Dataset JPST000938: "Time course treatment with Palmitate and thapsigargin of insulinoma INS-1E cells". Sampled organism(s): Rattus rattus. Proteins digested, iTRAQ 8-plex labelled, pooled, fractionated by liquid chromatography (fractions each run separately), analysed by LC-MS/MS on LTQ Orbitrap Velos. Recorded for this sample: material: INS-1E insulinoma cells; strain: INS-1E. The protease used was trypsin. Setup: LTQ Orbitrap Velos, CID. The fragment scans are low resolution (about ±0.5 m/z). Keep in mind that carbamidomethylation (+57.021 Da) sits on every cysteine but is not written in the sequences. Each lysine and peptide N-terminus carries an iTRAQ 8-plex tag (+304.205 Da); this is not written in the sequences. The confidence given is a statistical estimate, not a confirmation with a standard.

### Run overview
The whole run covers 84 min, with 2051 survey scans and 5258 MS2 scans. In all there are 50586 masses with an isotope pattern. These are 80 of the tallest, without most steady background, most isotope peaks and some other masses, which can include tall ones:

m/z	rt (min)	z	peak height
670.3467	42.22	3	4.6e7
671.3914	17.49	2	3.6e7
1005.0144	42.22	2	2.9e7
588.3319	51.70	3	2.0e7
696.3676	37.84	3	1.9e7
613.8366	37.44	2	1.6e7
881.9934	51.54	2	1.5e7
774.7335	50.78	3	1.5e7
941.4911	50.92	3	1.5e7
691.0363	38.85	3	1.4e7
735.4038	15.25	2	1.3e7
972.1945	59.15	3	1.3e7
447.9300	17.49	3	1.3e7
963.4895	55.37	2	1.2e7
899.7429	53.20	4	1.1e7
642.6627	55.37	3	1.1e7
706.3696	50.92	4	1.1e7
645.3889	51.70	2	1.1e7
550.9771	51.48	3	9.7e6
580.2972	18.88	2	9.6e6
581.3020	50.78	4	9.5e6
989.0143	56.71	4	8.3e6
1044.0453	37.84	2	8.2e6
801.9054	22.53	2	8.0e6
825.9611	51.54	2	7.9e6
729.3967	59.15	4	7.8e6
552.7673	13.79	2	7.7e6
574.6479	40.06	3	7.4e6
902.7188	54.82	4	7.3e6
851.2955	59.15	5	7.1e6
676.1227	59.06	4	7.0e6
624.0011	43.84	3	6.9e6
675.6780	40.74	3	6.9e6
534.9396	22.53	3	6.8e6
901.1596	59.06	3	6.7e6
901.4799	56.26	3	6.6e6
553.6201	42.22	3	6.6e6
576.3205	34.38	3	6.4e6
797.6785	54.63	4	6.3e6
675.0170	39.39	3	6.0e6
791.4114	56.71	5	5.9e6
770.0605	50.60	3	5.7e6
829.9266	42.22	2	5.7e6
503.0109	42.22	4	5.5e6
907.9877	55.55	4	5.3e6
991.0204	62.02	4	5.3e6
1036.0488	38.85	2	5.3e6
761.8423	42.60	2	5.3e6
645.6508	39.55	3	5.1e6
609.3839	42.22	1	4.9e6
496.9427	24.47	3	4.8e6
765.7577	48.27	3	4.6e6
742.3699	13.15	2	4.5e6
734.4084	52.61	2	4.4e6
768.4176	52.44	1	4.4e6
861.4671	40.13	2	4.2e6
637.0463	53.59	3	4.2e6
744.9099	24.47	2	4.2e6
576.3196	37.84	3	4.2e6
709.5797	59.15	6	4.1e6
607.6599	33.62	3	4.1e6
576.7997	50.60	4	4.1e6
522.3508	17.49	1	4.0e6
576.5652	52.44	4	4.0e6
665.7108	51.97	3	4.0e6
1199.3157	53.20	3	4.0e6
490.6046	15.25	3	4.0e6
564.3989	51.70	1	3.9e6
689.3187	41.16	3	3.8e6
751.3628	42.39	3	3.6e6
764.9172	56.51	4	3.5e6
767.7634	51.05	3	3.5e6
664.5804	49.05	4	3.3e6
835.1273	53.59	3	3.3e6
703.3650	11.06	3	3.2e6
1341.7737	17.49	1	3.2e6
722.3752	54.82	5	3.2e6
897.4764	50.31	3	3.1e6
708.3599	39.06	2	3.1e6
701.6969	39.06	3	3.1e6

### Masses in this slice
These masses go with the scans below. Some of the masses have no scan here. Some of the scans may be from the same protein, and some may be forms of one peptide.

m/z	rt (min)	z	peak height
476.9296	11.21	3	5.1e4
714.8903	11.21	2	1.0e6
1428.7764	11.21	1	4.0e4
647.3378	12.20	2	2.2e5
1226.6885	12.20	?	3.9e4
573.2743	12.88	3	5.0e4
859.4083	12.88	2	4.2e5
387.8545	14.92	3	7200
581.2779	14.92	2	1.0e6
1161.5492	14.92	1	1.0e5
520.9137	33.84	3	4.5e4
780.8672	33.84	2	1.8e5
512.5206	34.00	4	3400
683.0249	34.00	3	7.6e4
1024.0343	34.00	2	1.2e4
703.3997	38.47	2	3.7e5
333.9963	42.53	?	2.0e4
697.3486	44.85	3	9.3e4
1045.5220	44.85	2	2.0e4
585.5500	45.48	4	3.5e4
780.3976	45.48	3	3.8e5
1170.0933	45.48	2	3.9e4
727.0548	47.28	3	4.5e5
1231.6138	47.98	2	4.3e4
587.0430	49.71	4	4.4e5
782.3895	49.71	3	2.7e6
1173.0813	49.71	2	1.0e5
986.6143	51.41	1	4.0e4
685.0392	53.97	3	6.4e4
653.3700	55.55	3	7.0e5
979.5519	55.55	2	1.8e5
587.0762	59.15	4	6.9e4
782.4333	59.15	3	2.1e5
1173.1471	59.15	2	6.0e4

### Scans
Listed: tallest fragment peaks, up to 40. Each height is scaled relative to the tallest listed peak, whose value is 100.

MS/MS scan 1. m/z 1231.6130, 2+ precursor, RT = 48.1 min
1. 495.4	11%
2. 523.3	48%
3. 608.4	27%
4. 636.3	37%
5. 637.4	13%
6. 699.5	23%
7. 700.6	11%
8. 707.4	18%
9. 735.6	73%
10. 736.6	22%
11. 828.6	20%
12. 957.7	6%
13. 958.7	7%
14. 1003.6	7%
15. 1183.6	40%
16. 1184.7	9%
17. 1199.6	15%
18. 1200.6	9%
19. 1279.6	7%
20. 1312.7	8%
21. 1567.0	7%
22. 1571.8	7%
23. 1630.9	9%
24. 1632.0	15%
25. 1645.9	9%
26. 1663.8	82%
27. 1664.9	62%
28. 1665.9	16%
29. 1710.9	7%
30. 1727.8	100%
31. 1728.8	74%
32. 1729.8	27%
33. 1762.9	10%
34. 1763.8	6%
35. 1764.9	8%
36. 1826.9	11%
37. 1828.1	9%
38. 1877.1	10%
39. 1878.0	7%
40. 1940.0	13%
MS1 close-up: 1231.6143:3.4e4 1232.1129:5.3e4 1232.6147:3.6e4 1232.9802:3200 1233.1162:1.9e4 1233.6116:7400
ID: W(+31.99)IVPGGGM(+15.99)EPEEEPSVAAVR [medium, 75%]; W(+31.99)IVP(+15.99)GGGMEPEEEPSVAAVR [very low, 15%]
Localization is not certain.
Peak labels under the best match:
1. 495.4	11% (a1)
2. 523.3	48% (b1)
3. 608.4	27% (a2)
4. 636.3	37% (b2)
5. 637.4	13% (b2 isotope)
6. 699.5	23% (y7)
7. 700.6	11% (y7 isotope)
8. 707.4	18% (a3)
9. 735.6	73% (b3)
10. 736.6	22% (b3 isotope)
11. 828.6	20% (y8)
12. 957.7	6% (y9)
13. 958.7	7% (unassigned)
14. 1003.6	7% (b7)
15. 1183.6	40% (y11)
16. 1184.7	9% (y11 isotope)
17. 1199.6	15% (unassigned)
18. 1200.6	9% (unassigned)
19. 1279.6	7% (b9)
20. 1312.7	8% (y12)
21. 1567.0	7% (unassigned)
22. 1571.8	7% (unassigned)
23. 1630.9	9% (y16)
24. 1632.0	15% (unassigned)
25. 1645.9	9% (unassigned)
26. 1663.8	82% (unassigned)
27. 1664.9	62% (unassigned)
28. 1665.9	16% (unassigned)
29. 1710.9	7% (y17-NH3)
30. 1727.8	100% (y17)
31. 1728.8	74% (y17 isotope)
32. 1729.8	27% (unassigned)
33. 1762.9	10% (unassigned)
34. 1763.8	6% (b13)
35. 1764.9	8% (b13 isotope)
36. 1826.9	11% (y18)
37. 1828.1	9% (y18 isotope)
38. 1877.1	10% (unassigned)
39. 1878.0	7% (unassigned)
40. 1940.0	13% (y19)

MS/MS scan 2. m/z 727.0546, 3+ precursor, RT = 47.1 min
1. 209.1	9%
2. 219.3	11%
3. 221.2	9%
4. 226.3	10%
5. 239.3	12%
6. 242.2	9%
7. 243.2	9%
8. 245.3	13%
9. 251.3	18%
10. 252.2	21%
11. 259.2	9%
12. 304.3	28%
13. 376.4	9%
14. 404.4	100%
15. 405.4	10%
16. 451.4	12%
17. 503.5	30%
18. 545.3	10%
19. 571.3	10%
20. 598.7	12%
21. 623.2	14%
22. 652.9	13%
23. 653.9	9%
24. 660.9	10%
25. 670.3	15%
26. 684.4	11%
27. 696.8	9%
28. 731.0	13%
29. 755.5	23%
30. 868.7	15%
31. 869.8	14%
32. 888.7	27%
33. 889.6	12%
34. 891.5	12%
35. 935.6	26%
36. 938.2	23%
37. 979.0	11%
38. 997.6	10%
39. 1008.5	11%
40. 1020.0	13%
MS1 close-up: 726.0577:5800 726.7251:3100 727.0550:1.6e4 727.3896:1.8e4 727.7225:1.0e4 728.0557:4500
ID: VVTDTDETELARQLER [fairly high, 90%]
Peak labels:
1. 209.1	9% (unassigned)
2. 219.3	11% (unassigned)
3. 221.2	9% (unassigned)
4. 226.3	10% (unassigned)
5. 239.3	12% (unassigned)
6. 242.2	9% (unassigned)
7. 243.2	9% (unassigned)
8. 245.3	13% (unassigned)
9. 251.3	18% (unassigned)
10. 252.2	21% (unassigned)
11. 259.2	9% (unassigned)
12. 304.3	28% (y2)
13. 376.4	9% (a1)
14. 404.4	100% (b1)
15. 405.4	10% (b1 isotope)
16. 451.4	12% (unassigned)
17. 503.5	30% (b2)
18. 545.3	10% (y4)
19. 571.3	10% (unassigned)
20. 598.7	12% (unassigned)
21. 623.2	14% (y10²⁺)
22. 652.9	13% (unassigned)
23. 653.9	9% (unassigned)
24. 660.9	10% (unassigned)
25. 670.3	15% (unassigned)
26. 684.4	11% (y5-NH3)
27. 696.8	9% (unassigned)
28. 731.0	13% (y12²⁺ or b11-H2O²⁺)
29. 755.5	23% (y6-NH3)
30. 868.7	15% (unassigned)
31. 869.8	14% (unassigned)
32. 888.7	27% (y15²⁺)
33. 889.6	12% (unassigned)
34. 891.5	12% (unassigned)
35. 935.6	26% (b6)
36. 938.2	23% (unassigned)
37. 979.0	11% (unassigned)
38. 997.6	10% (unassigned)
39. 1008.5	11% (unassigned)
40. 1020.0	13% (unassigned)

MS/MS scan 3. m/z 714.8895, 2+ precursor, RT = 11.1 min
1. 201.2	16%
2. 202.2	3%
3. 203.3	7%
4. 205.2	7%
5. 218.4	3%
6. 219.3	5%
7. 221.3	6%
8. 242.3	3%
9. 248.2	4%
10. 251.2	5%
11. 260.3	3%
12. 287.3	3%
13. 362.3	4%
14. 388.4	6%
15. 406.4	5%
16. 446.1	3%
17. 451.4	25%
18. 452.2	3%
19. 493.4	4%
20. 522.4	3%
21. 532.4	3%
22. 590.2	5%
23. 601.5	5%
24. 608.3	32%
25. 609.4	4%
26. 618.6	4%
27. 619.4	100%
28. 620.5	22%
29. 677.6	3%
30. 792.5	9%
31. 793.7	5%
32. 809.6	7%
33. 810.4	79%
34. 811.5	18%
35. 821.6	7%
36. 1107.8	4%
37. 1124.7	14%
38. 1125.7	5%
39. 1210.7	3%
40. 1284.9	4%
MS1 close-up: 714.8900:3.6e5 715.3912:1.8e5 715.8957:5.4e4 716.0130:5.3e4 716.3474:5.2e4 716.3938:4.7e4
ID: TSDSDPAK [high, 99%]
Peak labels:
1. 201.2	16% (unassigned)
2. 202.2	3% (unassigned)
3. 203.3	7% (unassigned)
4. 205.2	7% (unassigned)
5. 218.4	3% (unassigned)
6. 219.3	5% (unassigned)
7. 221.3	6% (unassigned)
8. 242.3	3% (unassigned)
9. 248.2	4% (unassigned)
10. 251.2	5% (unassigned)
11. 260.3	3% (unassigned)
12. 287.3	3% (unassigned)
13. 362.3	4% (unassigned)
14. 388.4	6% (unassigned)
15. 406.4	5% (b1)
16. 446.1	3% (unassigned)
17. 451.4	25% (y1)
18. 452.2	3% (y1 isotope)
19. 493.4	4% (b2)
20. 522.4	3% (y2)
21. 532.4	3% (unassigned)
22. 590.2	5% (b3-H2O)
23. 601.5	5% (y3-H2O)
24. 608.3	32% (b3)
25. 609.4	4% (b3 isotope)
26. 618.6	4% (unassigned)
27. 619.4	100% (y3)
28. 620.5	22% (y3 isotope)
29. 677.6	3% (unassigned)
30. 792.5	9% (b5-H2O)
31. 793.7	5% (b5-H2O isotope)
32. 809.6	7% (unassigned)
33. 810.4	79% (b5)
34. 811.5	18% (b5 isotope)
35. 821.6	7% (y5)
36. 1107.8	4% (unassigned)
37. 1124.7	14% (unassigned)
38. 1125.7	5% (unassigned)
39. 1210.7	3% (unassigned)
40. 1284.9	4% (unassigned)

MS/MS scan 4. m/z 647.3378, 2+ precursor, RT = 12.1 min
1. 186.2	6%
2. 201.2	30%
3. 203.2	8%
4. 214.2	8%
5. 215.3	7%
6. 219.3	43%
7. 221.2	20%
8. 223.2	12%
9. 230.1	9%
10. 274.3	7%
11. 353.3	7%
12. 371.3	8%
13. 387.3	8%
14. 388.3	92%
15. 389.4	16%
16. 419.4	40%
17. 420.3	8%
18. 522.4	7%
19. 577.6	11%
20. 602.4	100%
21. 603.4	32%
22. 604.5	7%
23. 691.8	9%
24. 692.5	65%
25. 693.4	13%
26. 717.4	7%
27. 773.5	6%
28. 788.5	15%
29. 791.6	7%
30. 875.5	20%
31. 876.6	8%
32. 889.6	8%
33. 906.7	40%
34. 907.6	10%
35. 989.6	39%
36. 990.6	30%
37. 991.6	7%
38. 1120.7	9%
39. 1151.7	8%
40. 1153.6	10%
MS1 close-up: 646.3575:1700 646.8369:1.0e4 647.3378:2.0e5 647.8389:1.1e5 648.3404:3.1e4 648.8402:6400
ID: NSADVDNVR [high, 99%]
Peak labels:
1. 186.2	6% (unassigned)
2. 201.2	30% (unassigned)
3. 203.2	8% (unassigned)
4. 214.2	8% (unassigned)
5. 215.3	7% (unassigned)
6. 219.3	43% (unassigned)
7. 221.2	20% (unassigned)
8. 223.2	12% (unassigned)
9. 230.1	9% (unassigned)
10. 274.3	7% (y2)
11. 353.3	7% (unassigned)
12. 371.3	8% (y3-NH3)
13. 387.3	8% (unassigned)
14. 388.3	92% (y3)
15. 389.4	16% (y3 isotope)
16. 419.4	40% (b1)
17. 420.3	8% (b1 isotope)
18. 522.4	7% (unassigned)
19. 577.6	11% (b3)
20. 602.4	100% (y5)
21. 603.4	32% (y5 isotope)
22. 604.5	7% (unassigned)
23. 691.8	9% (unassigned)
24. 692.5	65% (b4)
25. 693.4	13% (b4 isotope)
26. 717.4	7% (y6)
27. 773.5	6% (b5-H2O)
28. 788.5	15% (y7)
29. 791.6	7% (b5)
30. 875.5	20% (y8)
31. 876.6	8% (y8 isotope)
32. 889.6	8% (b6-NH3)
33. 906.7	40% (b6)
34. 907.6	10% (b6 isotope)
35. 989.6	39% (unassigned)
36. 990.6	30% (unassigned)
37. 991.6	7% (unassigned)
38. 1120.7	9% (unassigned)
39. 1151.7	8% (unassigned)
40. 1153.6	10% (unassigned)

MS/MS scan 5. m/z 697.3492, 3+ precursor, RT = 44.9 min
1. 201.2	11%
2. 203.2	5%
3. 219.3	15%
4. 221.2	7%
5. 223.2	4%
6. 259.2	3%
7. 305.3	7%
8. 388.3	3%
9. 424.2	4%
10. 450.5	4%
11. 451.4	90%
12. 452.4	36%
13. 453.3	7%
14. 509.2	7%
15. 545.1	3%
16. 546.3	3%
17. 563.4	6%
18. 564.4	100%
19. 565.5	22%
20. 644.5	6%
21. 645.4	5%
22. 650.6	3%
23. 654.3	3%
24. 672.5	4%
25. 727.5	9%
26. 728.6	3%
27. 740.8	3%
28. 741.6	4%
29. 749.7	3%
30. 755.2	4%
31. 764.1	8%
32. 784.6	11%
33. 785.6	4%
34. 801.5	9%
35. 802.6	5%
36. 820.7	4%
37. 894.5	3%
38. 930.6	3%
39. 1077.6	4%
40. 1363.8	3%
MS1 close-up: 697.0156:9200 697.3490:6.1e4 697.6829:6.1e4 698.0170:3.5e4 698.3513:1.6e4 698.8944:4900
ID: FGYEEM(+15.99)DNGYLK [high, 99%]
Peak labels:
1. 201.2	11% (unassigned)
2. 203.2	5% (unassigned)
3. 219.3	15% (unassigned)
4. 221.2	7% (unassigned)
5. 223.2	4% (unassigned)
6. 259.2	3% (unassigned)
7. 305.3	7% (unassigned)
8. 388.3	3% (unassigned)
9. 424.2	4% (unassigned)
10. 450.5	4% (unassigned)
11. 451.4	90% (y1)
12. 452.4	36% (unassigned)
13. 453.3	7% (unassigned)
14. 509.2	7% (b2)
15. 545.1	3% (unassigned)
16. 546.3	3% (unassigned)
17. 563.4	6% (unassigned)
18. 564.4	100% (y2)
19. 565.5	22% (y2 isotope)
20. 644.5	6% (a3)
21. 645.4	5% (unassigned)
22. 650.6	3% (unassigned)
23. 654.3	3% (unassigned)
24. 672.5	4% (b3)
25. 727.5	9% (y3)
26. 728.6	3% (y3 isotope)
27. 740.8	3% (unassigned)
28. 741.6	4% (unassigned)
29. 749.7	3% (unassigned)
30. 755.2	4% (unassigned)
31. 764.1	8% (b10²⁺)
32. 784.6	11% (y4)
33. 785.6	4% (y4 isotope)
34. 801.5	9% (b4)
35. 802.6	5% (b4 isotope)
36. 820.7	4% (b11²⁺)
37. 894.5	3% (unassigned)
38. 930.6	3% (b5)
39. 1077.6	4% (b6)
40. 1363.8	3% (b9)

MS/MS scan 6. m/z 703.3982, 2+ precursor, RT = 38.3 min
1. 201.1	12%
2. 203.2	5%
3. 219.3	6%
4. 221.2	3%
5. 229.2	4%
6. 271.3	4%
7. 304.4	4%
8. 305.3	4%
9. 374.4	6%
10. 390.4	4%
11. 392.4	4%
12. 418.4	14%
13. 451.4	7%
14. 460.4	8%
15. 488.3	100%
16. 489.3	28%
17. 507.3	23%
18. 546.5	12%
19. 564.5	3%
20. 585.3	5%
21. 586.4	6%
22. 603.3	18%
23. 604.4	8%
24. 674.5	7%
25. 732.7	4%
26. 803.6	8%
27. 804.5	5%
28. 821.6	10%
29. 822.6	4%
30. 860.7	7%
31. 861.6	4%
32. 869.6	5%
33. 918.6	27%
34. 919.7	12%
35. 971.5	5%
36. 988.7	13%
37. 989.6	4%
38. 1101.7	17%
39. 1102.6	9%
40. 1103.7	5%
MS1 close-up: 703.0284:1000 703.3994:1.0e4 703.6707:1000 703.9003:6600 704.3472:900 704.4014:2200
ID: LQEQVTDLR [very low, 30%]; LQEENSILR [very low, 10%]
Different peptides fit this precursor.
Peak labels under the best match:
1. 201.1	12% (unassigned)
2. 203.2	5% (unassigned)
3. 219.3	6% (unassigned)
4. 221.2	3% (unassigned)
5. 229.2	4% (unassigned)
6. 271.3	4% (y2-NH3)
7. 304.4	4% (unassigned)
8. 305.3	4% (unassigned)
9. 374.4	6% (unassigned)
10. 390.4	4% (a1)
11. 392.4	4% (unassigned)
12. 418.4	14% (b1)
13. 451.4	7% (unassigned)
14. 460.4	8% (unassigned)
15. 488.3	100% (unassigned)
16. 489.3	28% (unassigned)
17. 507.3	23% (unassigned)
18. 546.5	12% (b2)
19. 564.5	3% (unassigned)
20. 585.3	5% (unassigned)
21. 586.4	6% (y5-NH3)
22. 603.3	18% (y5)
23. 604.4	8% (y5 isotope)
24. 674.5	7% (unassigned)
25. 732.7	4% (unassigned)
26. 803.6	8% (b4)
27. 804.5	5% (b4 isotope)
28. 821.6	10% (unassigned)
29. 822.6	4% (unassigned)
30. 860.7	7% (unassigned)
31. 861.6	4% (unassigned)
32. 869.6	5% (unassigned)
33. 918.6	27% (unassigned)
34. 919.7	12% (unassigned)
35. 971.5	5% (y8-NH3)
36. 988.7	13% (y8)
37. 989.6	4% (y8 isotope)
38. 1101.7	17% (b7-NH3)
39. 1102.6	9% (b7-NH3 isotope)
40. 1103.7	5% (unassigned)

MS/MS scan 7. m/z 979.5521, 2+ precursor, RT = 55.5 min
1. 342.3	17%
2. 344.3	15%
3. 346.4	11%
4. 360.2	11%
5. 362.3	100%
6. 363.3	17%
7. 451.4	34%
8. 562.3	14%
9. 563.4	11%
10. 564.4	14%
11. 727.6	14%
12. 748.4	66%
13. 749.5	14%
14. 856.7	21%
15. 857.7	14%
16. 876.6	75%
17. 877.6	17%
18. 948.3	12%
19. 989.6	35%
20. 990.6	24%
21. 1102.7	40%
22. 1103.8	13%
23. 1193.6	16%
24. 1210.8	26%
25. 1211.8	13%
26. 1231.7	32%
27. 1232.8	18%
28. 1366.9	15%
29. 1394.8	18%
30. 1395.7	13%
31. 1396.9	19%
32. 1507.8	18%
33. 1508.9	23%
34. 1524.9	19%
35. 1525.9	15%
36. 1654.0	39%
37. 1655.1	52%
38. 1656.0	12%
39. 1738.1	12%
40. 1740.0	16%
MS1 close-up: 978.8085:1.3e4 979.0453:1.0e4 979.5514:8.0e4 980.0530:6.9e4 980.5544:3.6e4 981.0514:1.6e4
ID: GAEADQIIEYLK [high, 99%]
Peak labels:
1. 342.3	17% (unassigned)
2. 344.3	15% (unassigned)
3. 346.4	11% (unassigned)
4. 360.2	11% (unassigned)
5. 362.3	100% (b1)
6. 363.3	17% (b1 isotope)
7. 451.4	34% (y1)
8. 562.3	14% (b3)
9. 563.4	11% (unassigned)
10. 564.4	14% (y2)
11. 727.6	14% (y3)
12. 748.4	66% (b5)
13. 749.5	14% (b5 isotope)
14. 856.7	21% (y4)
15. 857.7	14% (y4 isotope)
16. 876.6	75% (b6)
17. 877.6	17% (b6 isotope)
18. 948.3	12% (unassigned)
19. 989.6	35% (b7)
20. 990.6	24% (b7 isotope)
21. 1102.7	40% (b8)
22. 1103.8	13% (b8 isotope)
23. 1193.6	16% (unassigned)
24. 1210.8	26% (y7)
25. 1211.8	13% (y7 isotope)
26. 1231.7	32% (b9)
27. 1232.8	18% (b9 isotope)
28. 1366.9	15% (unassigned)
29. 1394.8	18% (b10)
30. 1395.7	13% (b10 isotope)
31. 1396.9	19% (y9)
32. 1507.8	18% (b11)
33. 1508.9	23% (y10-NH3)
34. 1524.9	19% (unassigned)
35. 1525.9	15% (y10)
36. 1654.0	39% (unassigned)
37. 1655.1	52% (unassigned)
38. 1656.0	12% (unassigned)
39. 1738.1	12% (unassigned)
40. 1740.0	16% (unassigned)

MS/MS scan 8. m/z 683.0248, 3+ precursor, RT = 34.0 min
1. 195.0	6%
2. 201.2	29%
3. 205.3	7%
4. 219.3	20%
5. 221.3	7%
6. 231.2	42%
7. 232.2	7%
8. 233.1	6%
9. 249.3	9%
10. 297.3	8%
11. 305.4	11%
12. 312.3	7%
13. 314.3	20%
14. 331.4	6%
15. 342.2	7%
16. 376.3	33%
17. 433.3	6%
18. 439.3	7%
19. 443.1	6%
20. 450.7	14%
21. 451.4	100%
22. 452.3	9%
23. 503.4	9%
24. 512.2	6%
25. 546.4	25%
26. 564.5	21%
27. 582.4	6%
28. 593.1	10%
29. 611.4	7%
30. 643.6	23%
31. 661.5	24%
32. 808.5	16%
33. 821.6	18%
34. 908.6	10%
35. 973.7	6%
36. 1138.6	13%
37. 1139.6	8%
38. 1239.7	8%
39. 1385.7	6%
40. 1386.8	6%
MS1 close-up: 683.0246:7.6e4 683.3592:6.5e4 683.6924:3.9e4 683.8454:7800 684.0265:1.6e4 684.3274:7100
ID: AGLN(+0.98)CSTETM(+15.99)PIK [fairly high, 95%]
Peak labels:
1. 195.0	6% (unassigned)
2. 201.2	29% (unassigned)
3. 205.3	7% (unassigned)
4. 219.3	20% (unassigned)
5. 221.3	7% (unassigned)
6. 231.2	42% (unassigned)
7. 232.2	7% (unassigned)
8. 233.1	6% (unassigned)
9. 249.3	9% (unassigned)
10. 297.3	8% (unassigned)
11. 305.4	11% (unassigned)
12. 312.3	7% (unassigned)
13. 314.3	20% (unassigned)
14. 331.4	6% (unassigned)
15. 342.2	7% (unassigned)
16. 376.3	33% (b1)
17. 433.3	6% (b2)
18. 439.3	7% (unassigned)
19. 443.1	6% (unassigned)
20. 450.7	14% (unassigned)
21. 451.4	100% (y1)
22. 452.3	9% (y1 isotope)
23. 503.4	9% (unassigned)
24. 512.2	6% (unassigned)
25. 546.4	25% (b3)
26. 564.5	21% (y2)
27. 582.4	6% (unassigned)
28. 593.1	10% (unassigned)
29. 611.4	7% (b9-H2O²⁺)
30. 643.6	23% (y3-H2O)
31. 661.5	24% (y3)
32. 808.5	16% (y4)
33. 821.6	18% (b5)
34. 908.6	10% (b6)
35. 973.7	6% (unassigned)
36. 1138.6	13% (b8)
37. 1139.6	8% (unassigned)
38. 1239.7	8% (b9)
39. 1385.7	6% (unassigned)
40. 1386.8	6% (y9)

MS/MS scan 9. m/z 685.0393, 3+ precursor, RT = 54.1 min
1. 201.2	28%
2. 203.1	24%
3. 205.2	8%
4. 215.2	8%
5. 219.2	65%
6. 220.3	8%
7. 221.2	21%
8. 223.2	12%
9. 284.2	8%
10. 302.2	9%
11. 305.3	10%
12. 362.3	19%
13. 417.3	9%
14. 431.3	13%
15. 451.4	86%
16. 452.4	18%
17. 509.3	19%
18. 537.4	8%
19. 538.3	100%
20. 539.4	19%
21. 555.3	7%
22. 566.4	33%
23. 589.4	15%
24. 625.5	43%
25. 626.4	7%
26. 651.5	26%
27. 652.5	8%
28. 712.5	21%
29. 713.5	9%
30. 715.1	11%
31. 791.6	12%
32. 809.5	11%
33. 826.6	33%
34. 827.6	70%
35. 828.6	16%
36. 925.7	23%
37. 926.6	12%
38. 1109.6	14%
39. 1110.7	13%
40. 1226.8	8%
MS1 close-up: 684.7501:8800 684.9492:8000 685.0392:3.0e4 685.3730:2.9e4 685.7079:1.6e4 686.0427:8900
ID: GFGIFVDSVDSSSK [high, 99%]
Peak labels:
1. 201.2	28% (unassigned)
2. 203.1	24% (unassigned)
3. 205.2	8% (unassigned)
4. 215.2	8% (unassigned)
5. 219.2	65% (unassigned)
6. 220.3	8% (unassigned)
7. 221.2	21% (unassigned)
8. 223.2	12% (unassigned)
9. 284.2	8% (unassigned)
10. 302.2	9% (unassigned)
11. 305.3	10% (unassigned)
12. 362.3	19% (b1)
13. 417.3	9% (unassigned)
14. 431.3	13% (unassigned)
15. 451.4	86% (y1)
16. 452.4	18% (y1 isotope)
17. 509.3	19% (b2)
18. 537.4	8% (unassigned)
19. 538.3	100% (y2)
20. 539.4	19% (y2 isotope)
21. 555.3	7% (b8-H2O²⁺)
22. 566.4	33% (b3)
23. 589.4	15% (unassigned)
24. 625.5	43% (y3)
25. 626.4	7% (y3 isotope)
26. 651.5	26% (a4)
27. 652.5	8% (unassigned)
28. 712.5	21% (y4)
29. 713.5	9% (y4 isotope)
30. 715.1	11% (b11²⁺)
31. 791.6	12% (unassigned)
32. 809.5	11% (y5-H2O)
33. 826.6	33% (b5)
34. 827.6	70% (y5)
35. 828.6	16% (y5 isotope)
36. 925.7	23% (b6)
37. 926.6	12% (y6)
38. 1109.6	14% (unassigned)
39. 1110.7	13% (unassigned)
40. 1226.8	8% (b9)

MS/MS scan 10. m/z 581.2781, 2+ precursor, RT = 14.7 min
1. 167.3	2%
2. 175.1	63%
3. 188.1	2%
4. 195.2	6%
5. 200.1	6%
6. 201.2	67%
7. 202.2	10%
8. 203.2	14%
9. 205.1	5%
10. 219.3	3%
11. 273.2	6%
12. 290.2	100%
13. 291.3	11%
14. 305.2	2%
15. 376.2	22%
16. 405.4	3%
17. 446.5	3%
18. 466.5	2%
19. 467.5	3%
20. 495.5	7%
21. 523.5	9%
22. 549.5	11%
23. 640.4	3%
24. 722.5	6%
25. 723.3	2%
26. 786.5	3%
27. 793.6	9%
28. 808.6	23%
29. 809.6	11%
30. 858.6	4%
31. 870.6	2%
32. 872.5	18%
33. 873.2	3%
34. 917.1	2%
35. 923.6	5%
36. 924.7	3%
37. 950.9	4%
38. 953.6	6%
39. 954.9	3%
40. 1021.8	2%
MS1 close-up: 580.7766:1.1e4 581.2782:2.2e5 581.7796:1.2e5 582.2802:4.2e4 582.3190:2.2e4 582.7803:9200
ID: AFSM(+15.99)DDR [high, 98%]
Peak labels:
1. 167.3	2% (unassigned)
2. 175.1	63% (y1)
3. 188.1	2% (unassigned)
4. 195.2	6% (unassigned)
5. 200.1	6% (unassigned)
6. 201.2	67% (unassigned)
7. 202.2	10% (unassigned)
8. 203.2	14% (unassigned)
9. 205.1	5% (unassigned)
10. 219.3	3% (unassigned)
11. 273.2	6% (y2-NH3)
12. 290.2	100% (y2)
13. 291.3	11% (unassigned)
14. 305.2	2% (unassigned)
15. 376.2	22% (b1)
16. 405.4	3% (y3)
17. 446.5	3% (unassigned)
18. 466.5	2% (unassigned)
19. 467.5	3% (unassigned)
20. 495.5	7% (a2)
21. 523.5	9% (b2)
22. 549.5	11% (unassigned)
23. 640.4	3% (unassigned)
24. 722.5	6% (unassigned)
25. 723.3	2% (unassigned)
26. 786.5	3% (y6)
27. 793.6	9% (unassigned)
28. 808.6	23% (unassigned)
29. 809.6	11% (unassigned)
30. 858.6	4% (unassigned)
31. 870.6	2% (unassigned)
32. 872.5	18% (b5)
33. 873.2	3% (unassigned)
34. 917.1	2% (unassigned)
35. 923.6	5% (unassigned)
36. 924.7	3% (unassigned)
37. 950.9	4% (unassigned)
38. 953.6	6% (unassigned)
39. 954.9	3% (unassigned)
40. 1021.8	2% (unassigned)

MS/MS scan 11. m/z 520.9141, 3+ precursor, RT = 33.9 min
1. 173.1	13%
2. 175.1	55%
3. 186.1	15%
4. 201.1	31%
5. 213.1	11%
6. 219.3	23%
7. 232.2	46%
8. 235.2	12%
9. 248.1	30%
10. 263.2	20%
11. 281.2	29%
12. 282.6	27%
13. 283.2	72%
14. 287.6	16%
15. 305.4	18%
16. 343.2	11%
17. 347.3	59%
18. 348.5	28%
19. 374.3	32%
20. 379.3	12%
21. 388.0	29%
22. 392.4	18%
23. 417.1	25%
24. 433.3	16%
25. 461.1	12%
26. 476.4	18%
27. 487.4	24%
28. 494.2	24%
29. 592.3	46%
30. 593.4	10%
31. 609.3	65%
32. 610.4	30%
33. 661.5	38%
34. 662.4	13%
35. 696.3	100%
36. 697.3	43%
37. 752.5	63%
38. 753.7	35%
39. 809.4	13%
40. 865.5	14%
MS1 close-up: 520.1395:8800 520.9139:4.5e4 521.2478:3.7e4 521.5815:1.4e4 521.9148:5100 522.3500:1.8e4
ID: SLSCLSDM(+15.99)DGR [high, 99%]
Peak labels:
1. 173.1	13% (unassigned)
2. 175.1	55% (y1)
3. 186.1	15% (unassigned)
4. 201.1	31% (unassigned)
5. 213.1	11% (unassigned)
6. 219.3	23% (unassigned)
7. 232.2	46% (y2)
8. 235.2	12% (unassigned)
9. 248.1	30% (unassigned)
10. 263.2	20% (unassigned)
11. 281.2	29% (unassigned)
12. 282.6	27% (unassigned)
13. 283.2	72% (unassigned)
14. 287.6	16% (unassigned)
15. 305.4	18% (y5²⁺)
16. 343.2	11% (unassigned)
17. 347.3	59% (y3)
18. 348.5	28% (unassigned)
19. 374.3	32% (unassigned)
20. 379.3	12% (unassigned)
21. 388.0	29% (unassigned)
22. 392.4	18% (b1)
23. 417.1	25% (unassigned)
24. 433.3	16% (b5²⁺)
25. 461.1	12% (unassigned)
26. 476.4	18% (unassigned)
27. 487.4	24% (b2-H2O)
28. 494.2	24% (y4)
29. 592.3	46% (b3)
30. 593.4	10% (b3 isotope)
31. 609.3	65% (y5)
32. 610.4	30% (y5 isotope)
33. 661.5	38% (unassigned)
34. 662.4	13% (unassigned)
35. 696.3	100% (y6)
36. 697.3	43% (y6 isotope)
37. 752.5	63% (b4)
38. 753.7	35% (b4 isotope)
39. 809.4	13% (y7)
40. 865.5	14% (b5)

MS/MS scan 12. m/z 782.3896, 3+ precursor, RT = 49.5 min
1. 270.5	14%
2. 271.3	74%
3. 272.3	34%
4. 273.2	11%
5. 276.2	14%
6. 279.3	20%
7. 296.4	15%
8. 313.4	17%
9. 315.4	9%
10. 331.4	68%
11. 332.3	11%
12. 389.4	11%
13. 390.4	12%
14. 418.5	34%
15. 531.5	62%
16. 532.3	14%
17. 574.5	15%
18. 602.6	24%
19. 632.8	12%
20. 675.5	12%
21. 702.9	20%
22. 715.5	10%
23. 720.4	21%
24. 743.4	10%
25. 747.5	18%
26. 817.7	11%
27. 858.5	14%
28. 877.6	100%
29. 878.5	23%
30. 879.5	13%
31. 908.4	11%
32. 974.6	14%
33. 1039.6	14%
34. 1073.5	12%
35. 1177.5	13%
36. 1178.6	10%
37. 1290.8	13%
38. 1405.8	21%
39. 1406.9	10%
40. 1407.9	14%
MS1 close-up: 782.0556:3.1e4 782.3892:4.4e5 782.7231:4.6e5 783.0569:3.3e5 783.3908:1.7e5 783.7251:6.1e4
ID: LLACDGNEIDTM(+15.99)FVDRR [high, 98%]
Peak labels:
1. 270.5	14% (unassigned)
2. 271.3	74% (unassigned)
3. 272.3	34% (unassigned)
4. 273.2	11% (unassigned)
5. 276.2	14% (unassigned)
6. 279.3	20% (unassigned)
7. 296.4	15% (unassigned)
8. 313.4	17% (y2-H2O)
9. 315.4	9% (unassigned)
10. 331.4	68% (y2)
11. 332.3	11% (unassigned)
12. 389.4	11% (unassigned)
13. 390.4	12% (a1)
14. 418.5	34% (b1)
15. 531.5	62% (b2)
16. 532.3	14% (b2 isotope)
17. 574.5	15% (a3)
18. 602.6	24% (b3)
19. 632.8	12% (unassigned)
20. 675.5	12% (y5-NH3)
21. 702.9	20% (unassigned)
22. 715.5	10% (unassigned)
23. 720.4	21% (unassigned)
24. 743.4	10% (unassigned)
25. 747.5	18% (unassigned)
26. 817.7	11% (unassigned)
27. 858.5	14% (unassigned)
28. 877.6	100% (b5)
29. 878.5	23% (b5 isotope)
30. 879.5	13% (unassigned)
31. 908.4	11% (y15²⁺)
32. 974.6	14% (unassigned)
33. 1039.6	14% (unassigned)
34. 1073.5	12% (unassigned)
35. 1177.5	13% (unassigned)
36. 1178.6	10% (unassigned)
37. 1290.8	13% (b9)
38. 1405.8	21% (b10)
39. 1406.9	10% (b10 isotope)
40. 1407.9	14% (unassigned)

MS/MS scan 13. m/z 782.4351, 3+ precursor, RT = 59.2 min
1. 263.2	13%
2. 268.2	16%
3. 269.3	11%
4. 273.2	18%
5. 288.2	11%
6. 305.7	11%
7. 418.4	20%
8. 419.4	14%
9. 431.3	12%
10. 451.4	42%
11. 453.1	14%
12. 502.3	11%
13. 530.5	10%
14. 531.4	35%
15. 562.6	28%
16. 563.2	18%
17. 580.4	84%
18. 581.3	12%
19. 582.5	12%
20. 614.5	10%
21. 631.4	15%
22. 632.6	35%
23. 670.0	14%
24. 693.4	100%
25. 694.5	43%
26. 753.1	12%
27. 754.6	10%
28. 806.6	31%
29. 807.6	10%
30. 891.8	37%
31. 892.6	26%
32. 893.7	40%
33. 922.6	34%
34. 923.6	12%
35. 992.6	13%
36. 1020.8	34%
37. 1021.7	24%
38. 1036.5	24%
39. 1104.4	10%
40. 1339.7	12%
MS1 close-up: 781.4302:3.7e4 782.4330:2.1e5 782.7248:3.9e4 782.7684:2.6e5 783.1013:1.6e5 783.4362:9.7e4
ID: LLTCVEGM(+15.99)DLSLLEK [high, 99%]
Peak labels:
1. 263.2	13% (unassigned)
2. 268.2	16% (unassigned)
3. 269.3	11% (unassigned)
4. 273.2	18% (unassigned)
5. 288.2	11% (unassigned)
6. 305.7	11% (unassigned)
7. 418.4	20% (b1)
8. 419.4	14% (unassigned)
9. 431.3	12% (unassigned)
10. 451.4	42% (y1)
11. 453.1	14% (unassigned)
12. 502.3	11% (unassigned)
13. 530.5	10% (b7-H2O²⁺)
14. 531.4	35% (b2)
15. 562.6	28% (y2-H2O)
16. 563.2	18% (unassigned)
17. 580.4	84% (y2)
18. 581.3	12% (y2 isotope)
19. 582.5	12% (unassigned)
20. 614.5	10% (b3-H2O)
21. 631.4	15% (unassigned)
22. 632.6	35% (b3)
23. 670.0	14% (unassigned)
24. 693.4	100% (y3)
25. 694.5	43% (y3 isotope)
26. 753.1	12% (unassigned)
27. 754.6	10% (unassigned)
28. 806.6	31% (y4)
29. 807.6	10% (y4 isotope)
30. 891.8	37% (b5)
31. 892.6	26% (b5 isotope)
32. 893.7	40% (y5)
33. 922.6	34% (unassigned)
34. 923.6	12% (unassigned)
35. 992.6	13% (a6)
36. 1020.8	34% (b6)
37. 1021.7	24% (b6 isotope)
38. 1036.5	24% (unassigned)
39. 1104.4	10% (unassigned)
40. 1339.7	12% (b9)

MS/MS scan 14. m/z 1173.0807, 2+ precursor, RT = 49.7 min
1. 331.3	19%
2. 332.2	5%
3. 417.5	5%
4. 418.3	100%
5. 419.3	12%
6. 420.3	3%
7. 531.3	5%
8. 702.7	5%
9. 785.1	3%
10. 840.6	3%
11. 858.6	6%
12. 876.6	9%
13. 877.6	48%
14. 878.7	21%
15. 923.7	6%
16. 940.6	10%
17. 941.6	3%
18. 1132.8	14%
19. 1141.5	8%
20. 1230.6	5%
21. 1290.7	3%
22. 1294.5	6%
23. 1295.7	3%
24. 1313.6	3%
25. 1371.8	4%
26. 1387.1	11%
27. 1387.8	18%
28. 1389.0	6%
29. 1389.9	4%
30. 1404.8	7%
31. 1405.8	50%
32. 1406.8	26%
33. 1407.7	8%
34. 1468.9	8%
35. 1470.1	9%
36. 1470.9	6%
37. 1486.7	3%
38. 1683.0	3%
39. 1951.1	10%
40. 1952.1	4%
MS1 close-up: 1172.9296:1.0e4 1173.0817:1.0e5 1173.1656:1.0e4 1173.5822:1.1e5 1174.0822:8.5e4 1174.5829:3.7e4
Same neutral mass as scan 12, in a different charge state and at about the same time. The peaks in common include scan 12's b1, b5, b9, b10 and y2.
ID: LLACDGNEIDTM(+15.99)FVDRR [fairly high, 90%]
Peak labels:
1. 331.3	19% (y2)
2. 332.2	5% (unassigned)
3. 417.5	5% (unassigned)
4. 418.3	100% (b1)
5. 419.3	12% (b1 isotope)
6. 420.3	3% (unassigned)
7. 531.3	5% (unassigned)
8. 702.7	5% (unassigned)
9. 785.1	3% (unassigned)
10. 840.6	3% (unassigned)
11. 858.6	6% (unassigned)
12. 876.6	9% (unassigned)
13. 877.6	48% (b5)
14. 878.7	21% (b5 isotope)
15. 923.7	6% (unassigned)
16. 940.6	10% (y7)
17. 941.6	3% (y7 isotope)
18. 1132.8	14% (unassigned)
19. 1141.5	8% (unassigned)
20. 1230.6	5% (unassigned)
21. 1290.7	3% (b9)
22. 1294.5	6% (unassigned)
23. 1295.7	3% (unassigned)
24. 1313.6	3% (unassigned)
25. 1371.8	4% (unassigned)
26. 1387.1	11% (unassigned)
27. 1387.8	18% (b10-H2O)
28. 1389.0	6% (b10-H2O isotope)
29. 1389.9	4% (unassigned)
30. 1404.8	7% (unassigned)
31. 1405.8	50% (b10)
32. 1406.8	26% (b10 isotope)
33. 1407.7	8% (unassigned)
34. 1468.9	8% (y12)
35. 1470.1	9% (y12 isotope)
36. 1470.9	6% (unassigned)
37. 1486.7	3% (unassigned)
38. 1683.0	3% (unassigned)
39. 1951.1	10% (unassigned)
40. 1952.1	4% (unassigned)

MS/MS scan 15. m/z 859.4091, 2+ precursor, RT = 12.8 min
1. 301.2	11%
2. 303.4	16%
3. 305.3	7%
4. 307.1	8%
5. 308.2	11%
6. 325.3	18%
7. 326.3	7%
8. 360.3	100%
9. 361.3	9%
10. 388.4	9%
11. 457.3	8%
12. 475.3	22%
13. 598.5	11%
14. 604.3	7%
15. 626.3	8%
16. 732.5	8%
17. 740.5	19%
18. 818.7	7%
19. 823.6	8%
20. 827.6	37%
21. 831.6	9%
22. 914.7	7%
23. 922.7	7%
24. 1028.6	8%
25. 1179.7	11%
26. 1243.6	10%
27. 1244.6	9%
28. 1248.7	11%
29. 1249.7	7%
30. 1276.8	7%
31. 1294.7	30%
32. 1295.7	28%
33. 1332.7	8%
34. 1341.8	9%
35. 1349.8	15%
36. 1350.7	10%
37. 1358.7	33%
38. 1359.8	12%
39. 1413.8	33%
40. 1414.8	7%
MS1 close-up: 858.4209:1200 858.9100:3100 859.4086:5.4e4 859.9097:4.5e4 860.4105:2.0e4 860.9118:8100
ID: TGYNM(+15.99)VQEN(+0.98)GQR [high, 99%]
Peak labels:
1. 301.2	11% (unassigned)
2. 303.4	16% (y2)
3. 305.3	7% (unassigned)
4. 307.1	8% (unassigned)
5. 308.2	11% (unassigned)
6. 325.3	18% (unassigned)
7. 326.3	7% (unassigned)
8. 360.3	100% (y3)
9. 361.3	9% (y3 isotope)
10. 388.4	9% (unassigned)
11. 457.3	8% (y4-H2O)
12. 475.3	22% (y4)
13. 598.5	11% (a3)
14. 604.3	7% (y5)
15. 626.3	8% (b3)
16. 732.5	8% (y6)
17. 740.5	19% (b4)
18. 818.7	7% (unassigned)
19. 823.6	8% (unassigned)
20. 827.6	37% (unassigned)
21. 831.6	9% (y7)
22. 914.7	7% (unassigned)
23. 922.7	7% (unassigned)
24. 1028.6	8% (unassigned)
25. 1179.7	11% (unassigned)
26. 1243.6	10% (b8)
27. 1244.6	9% (b8 isotope)
28. 1248.7	11% (unassigned)
29. 1249.7	7% (unassigned)
30. 1276.8	7% (unassigned)
31. 1294.7	30% (unassigned)
32. 1295.7	28% (unassigned)
33. 1332.7	8% (unassigned)
34. 1341.8	9% (b9-NH3)
35. 1349.8	15% (unassigned)
36. 1350.7	10% (unassigned)
37. 1358.7	33% (b9)
38. 1359.8	12% (b9 isotope)
39. 1413.8	33% (unassigned)
40. 1414.8	7% (unassigned)

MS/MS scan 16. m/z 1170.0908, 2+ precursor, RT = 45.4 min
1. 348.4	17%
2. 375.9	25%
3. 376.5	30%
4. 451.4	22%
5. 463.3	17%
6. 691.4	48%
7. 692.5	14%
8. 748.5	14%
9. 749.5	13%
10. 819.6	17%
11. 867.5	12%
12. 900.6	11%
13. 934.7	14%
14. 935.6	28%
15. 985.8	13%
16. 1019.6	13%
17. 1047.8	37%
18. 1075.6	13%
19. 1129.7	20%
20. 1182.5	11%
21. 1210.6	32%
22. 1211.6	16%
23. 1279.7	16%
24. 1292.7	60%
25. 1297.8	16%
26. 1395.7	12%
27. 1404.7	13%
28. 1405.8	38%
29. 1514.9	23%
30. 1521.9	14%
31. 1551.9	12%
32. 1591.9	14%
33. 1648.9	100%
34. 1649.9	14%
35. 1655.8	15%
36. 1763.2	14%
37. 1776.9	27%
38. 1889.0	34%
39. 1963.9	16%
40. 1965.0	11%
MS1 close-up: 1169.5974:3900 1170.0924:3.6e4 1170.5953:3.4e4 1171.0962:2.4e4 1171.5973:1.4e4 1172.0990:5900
ID: ASLN(+0.98)GADIYSGCCTLK [high, 98%]
Peak labels:
1. 348.4	17% (a1)
2. 375.9	25% (unassigned)
3. 376.5	30% (b1)
4. 451.4	22% (y1)
5. 463.3	17% (b2)
6. 691.4	48% (b4)
7. 692.5	14% (b4 isotope)
8. 748.5	14% (b5)
9. 749.5	13% (unassigned)
10. 819.6	17% (b6)
11. 867.5	12% (unassigned)
12. 900.6	11% (unassigned)
13. 934.7	14% (b7)
14. 935.6	28% (unassigned)
15. 985.8	13% (y5)
16. 1019.6	13% (a8)
17. 1047.8	37% (b8)
18. 1075.6	13% (unassigned)
19. 1129.7	20% (y7)
20. 1182.5	11% (unassigned)
21. 1210.6	32% (b9)
22. 1211.6	16% (b9 isotope)
23. 1279.7	16% (b10-H2O)
24. 1292.7	60% (y8)
25. 1297.8	16% (b10)
26. 1395.7	12% (unassigned)
27. 1404.7	13% (unassigned)
28. 1405.8	38% (y9)
29. 1514.9	23% (b12)
30. 1521.9	14% (unassigned)
31. 1551.9	12% (unassigned)
32. 1591.9	14% (y11)
33. 1648.9	100% (y12)
34. 1649.9	14% (y12 isotope)
35. 1655.8	15% (unassigned)
36. 1763.2	14% (unassigned)
37. 1776.9	27% (unassigned)
38. 1889.0	34% (b15)
39. 1963.9	16% (y15)
40. 1965.0	11% (y15 isotope)

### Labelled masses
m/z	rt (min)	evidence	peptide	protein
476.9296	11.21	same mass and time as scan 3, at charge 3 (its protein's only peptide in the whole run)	TSDSDPAK	Dap3 (rests on one peptide)
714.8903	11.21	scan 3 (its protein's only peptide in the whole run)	TSDSDPAK	Dap3 (rests on one peptide)
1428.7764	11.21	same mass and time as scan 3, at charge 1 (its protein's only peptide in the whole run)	TSDSDPAK	Dap3 (rests on one peptide)
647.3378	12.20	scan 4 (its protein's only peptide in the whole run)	NSADVDNVR	Tmem131 (rests on one peptide)
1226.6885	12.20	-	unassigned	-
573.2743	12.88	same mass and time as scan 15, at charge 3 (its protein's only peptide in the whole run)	TGYNM(+15.99)VQEN(+0.98)GQR	Rbm47 (rests on one peptide)
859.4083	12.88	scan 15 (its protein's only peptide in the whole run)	TGYNM(+15.99)VQEN(+0.98)GQR	Rbm47 (rests on one peptide)
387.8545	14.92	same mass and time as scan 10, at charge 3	AFSM(+15.99)DDR	Tollip
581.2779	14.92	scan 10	AFSM(+15.99)DDR	Tollip
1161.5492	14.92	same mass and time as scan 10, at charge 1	AFSM(+15.99)DDR	Tollip
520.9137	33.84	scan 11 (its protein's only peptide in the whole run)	SLSCLSDM(+15.99)DGR	Ppp1r3d (rests on one peptide)
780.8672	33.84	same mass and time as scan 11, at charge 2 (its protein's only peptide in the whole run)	SLSCLSDM(+15.99)DGR	Ppp1r3d (rests on one peptide)
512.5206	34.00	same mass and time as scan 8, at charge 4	AGLN(+0.98)CSTETM(+15.99)PIK	Eif2s1
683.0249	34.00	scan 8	AGLN(+0.98)CSTETM(+15.99)PIK	Eif2s1
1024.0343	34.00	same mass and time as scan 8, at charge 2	AGLN(+0.98)CSTETM(+15.99)PIK	Eif2s1
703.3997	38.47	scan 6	LQEQVTDLR (only a guess)	-
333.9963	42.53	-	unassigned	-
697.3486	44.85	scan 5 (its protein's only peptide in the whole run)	FGYEEM(+15.99)DNGYLK	Acox1 (rests on one peptide)
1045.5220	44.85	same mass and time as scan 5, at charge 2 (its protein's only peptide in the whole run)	FGYEEM(+15.99)DNGYLK	Acox1 (rests on one peptide)
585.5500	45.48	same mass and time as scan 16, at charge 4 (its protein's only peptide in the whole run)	ASLN(+0.98)GADIYSGCCTLK	Hnrnpl (rests on one peptide)
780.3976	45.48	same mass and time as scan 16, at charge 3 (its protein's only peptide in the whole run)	ASLN(+0.98)GADIYSGCCTLK	Hnrnpl (rests on one peptide)
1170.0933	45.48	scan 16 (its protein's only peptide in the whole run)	ASLN(+0.98)GADIYSGCCTLK	Hnrnpl (rests on one peptide)
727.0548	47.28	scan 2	VVTDTDETELARQLER	Eif2s1
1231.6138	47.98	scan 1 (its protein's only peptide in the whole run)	W(+31.99)IVPGGGM(+15.99)EPEEEPSVAAVR (site uncertain)	Nudt3 (rests on one peptide)
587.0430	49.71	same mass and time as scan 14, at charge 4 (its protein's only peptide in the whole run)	LLACDGNEIDTM(+15.99)FVDRR	Abhd16a (rests on one peptide)
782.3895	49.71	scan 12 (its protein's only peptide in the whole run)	LLACDGNEIDTM(+15.99)FVDRR	Abhd16a (rests on one peptide)
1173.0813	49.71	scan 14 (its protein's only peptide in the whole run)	LLACDGNEIDTM(+15.99)FVDRR	Abhd16a (rests on one peptide)
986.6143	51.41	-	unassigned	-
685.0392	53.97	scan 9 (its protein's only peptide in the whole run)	GFGIFVDSVDSSSK	Rapgef2 (rests on one peptide)
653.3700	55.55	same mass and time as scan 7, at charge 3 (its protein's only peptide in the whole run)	GAEADQIIEYLK	Aimp1 (rests on one peptide)
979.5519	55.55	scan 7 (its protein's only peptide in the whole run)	GAEADQIIEYLK	Aimp1 (rests on one peptide)
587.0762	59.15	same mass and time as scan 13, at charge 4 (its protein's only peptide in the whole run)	LLTCVEGM(+15.99)DLSLLEK	Ten1 (rests on one peptide)
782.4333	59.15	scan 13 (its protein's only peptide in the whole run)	LLTCVEGM(+15.99)DLSLLEK	Ten1 (rests on one peptide)
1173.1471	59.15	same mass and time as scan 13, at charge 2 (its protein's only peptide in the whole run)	LLTCVEGM(+15.99)DLSLLEK	Ten1 (rests on one peptide)

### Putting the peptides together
- Scans 2 and 8: 2 peptides of Eukaryotic translation initiation factor 2 subunit 1 (Eif2s1, P68101, Rattus norvegicus). These scans cover residues 214-226 and 277-292 of its 315 residues.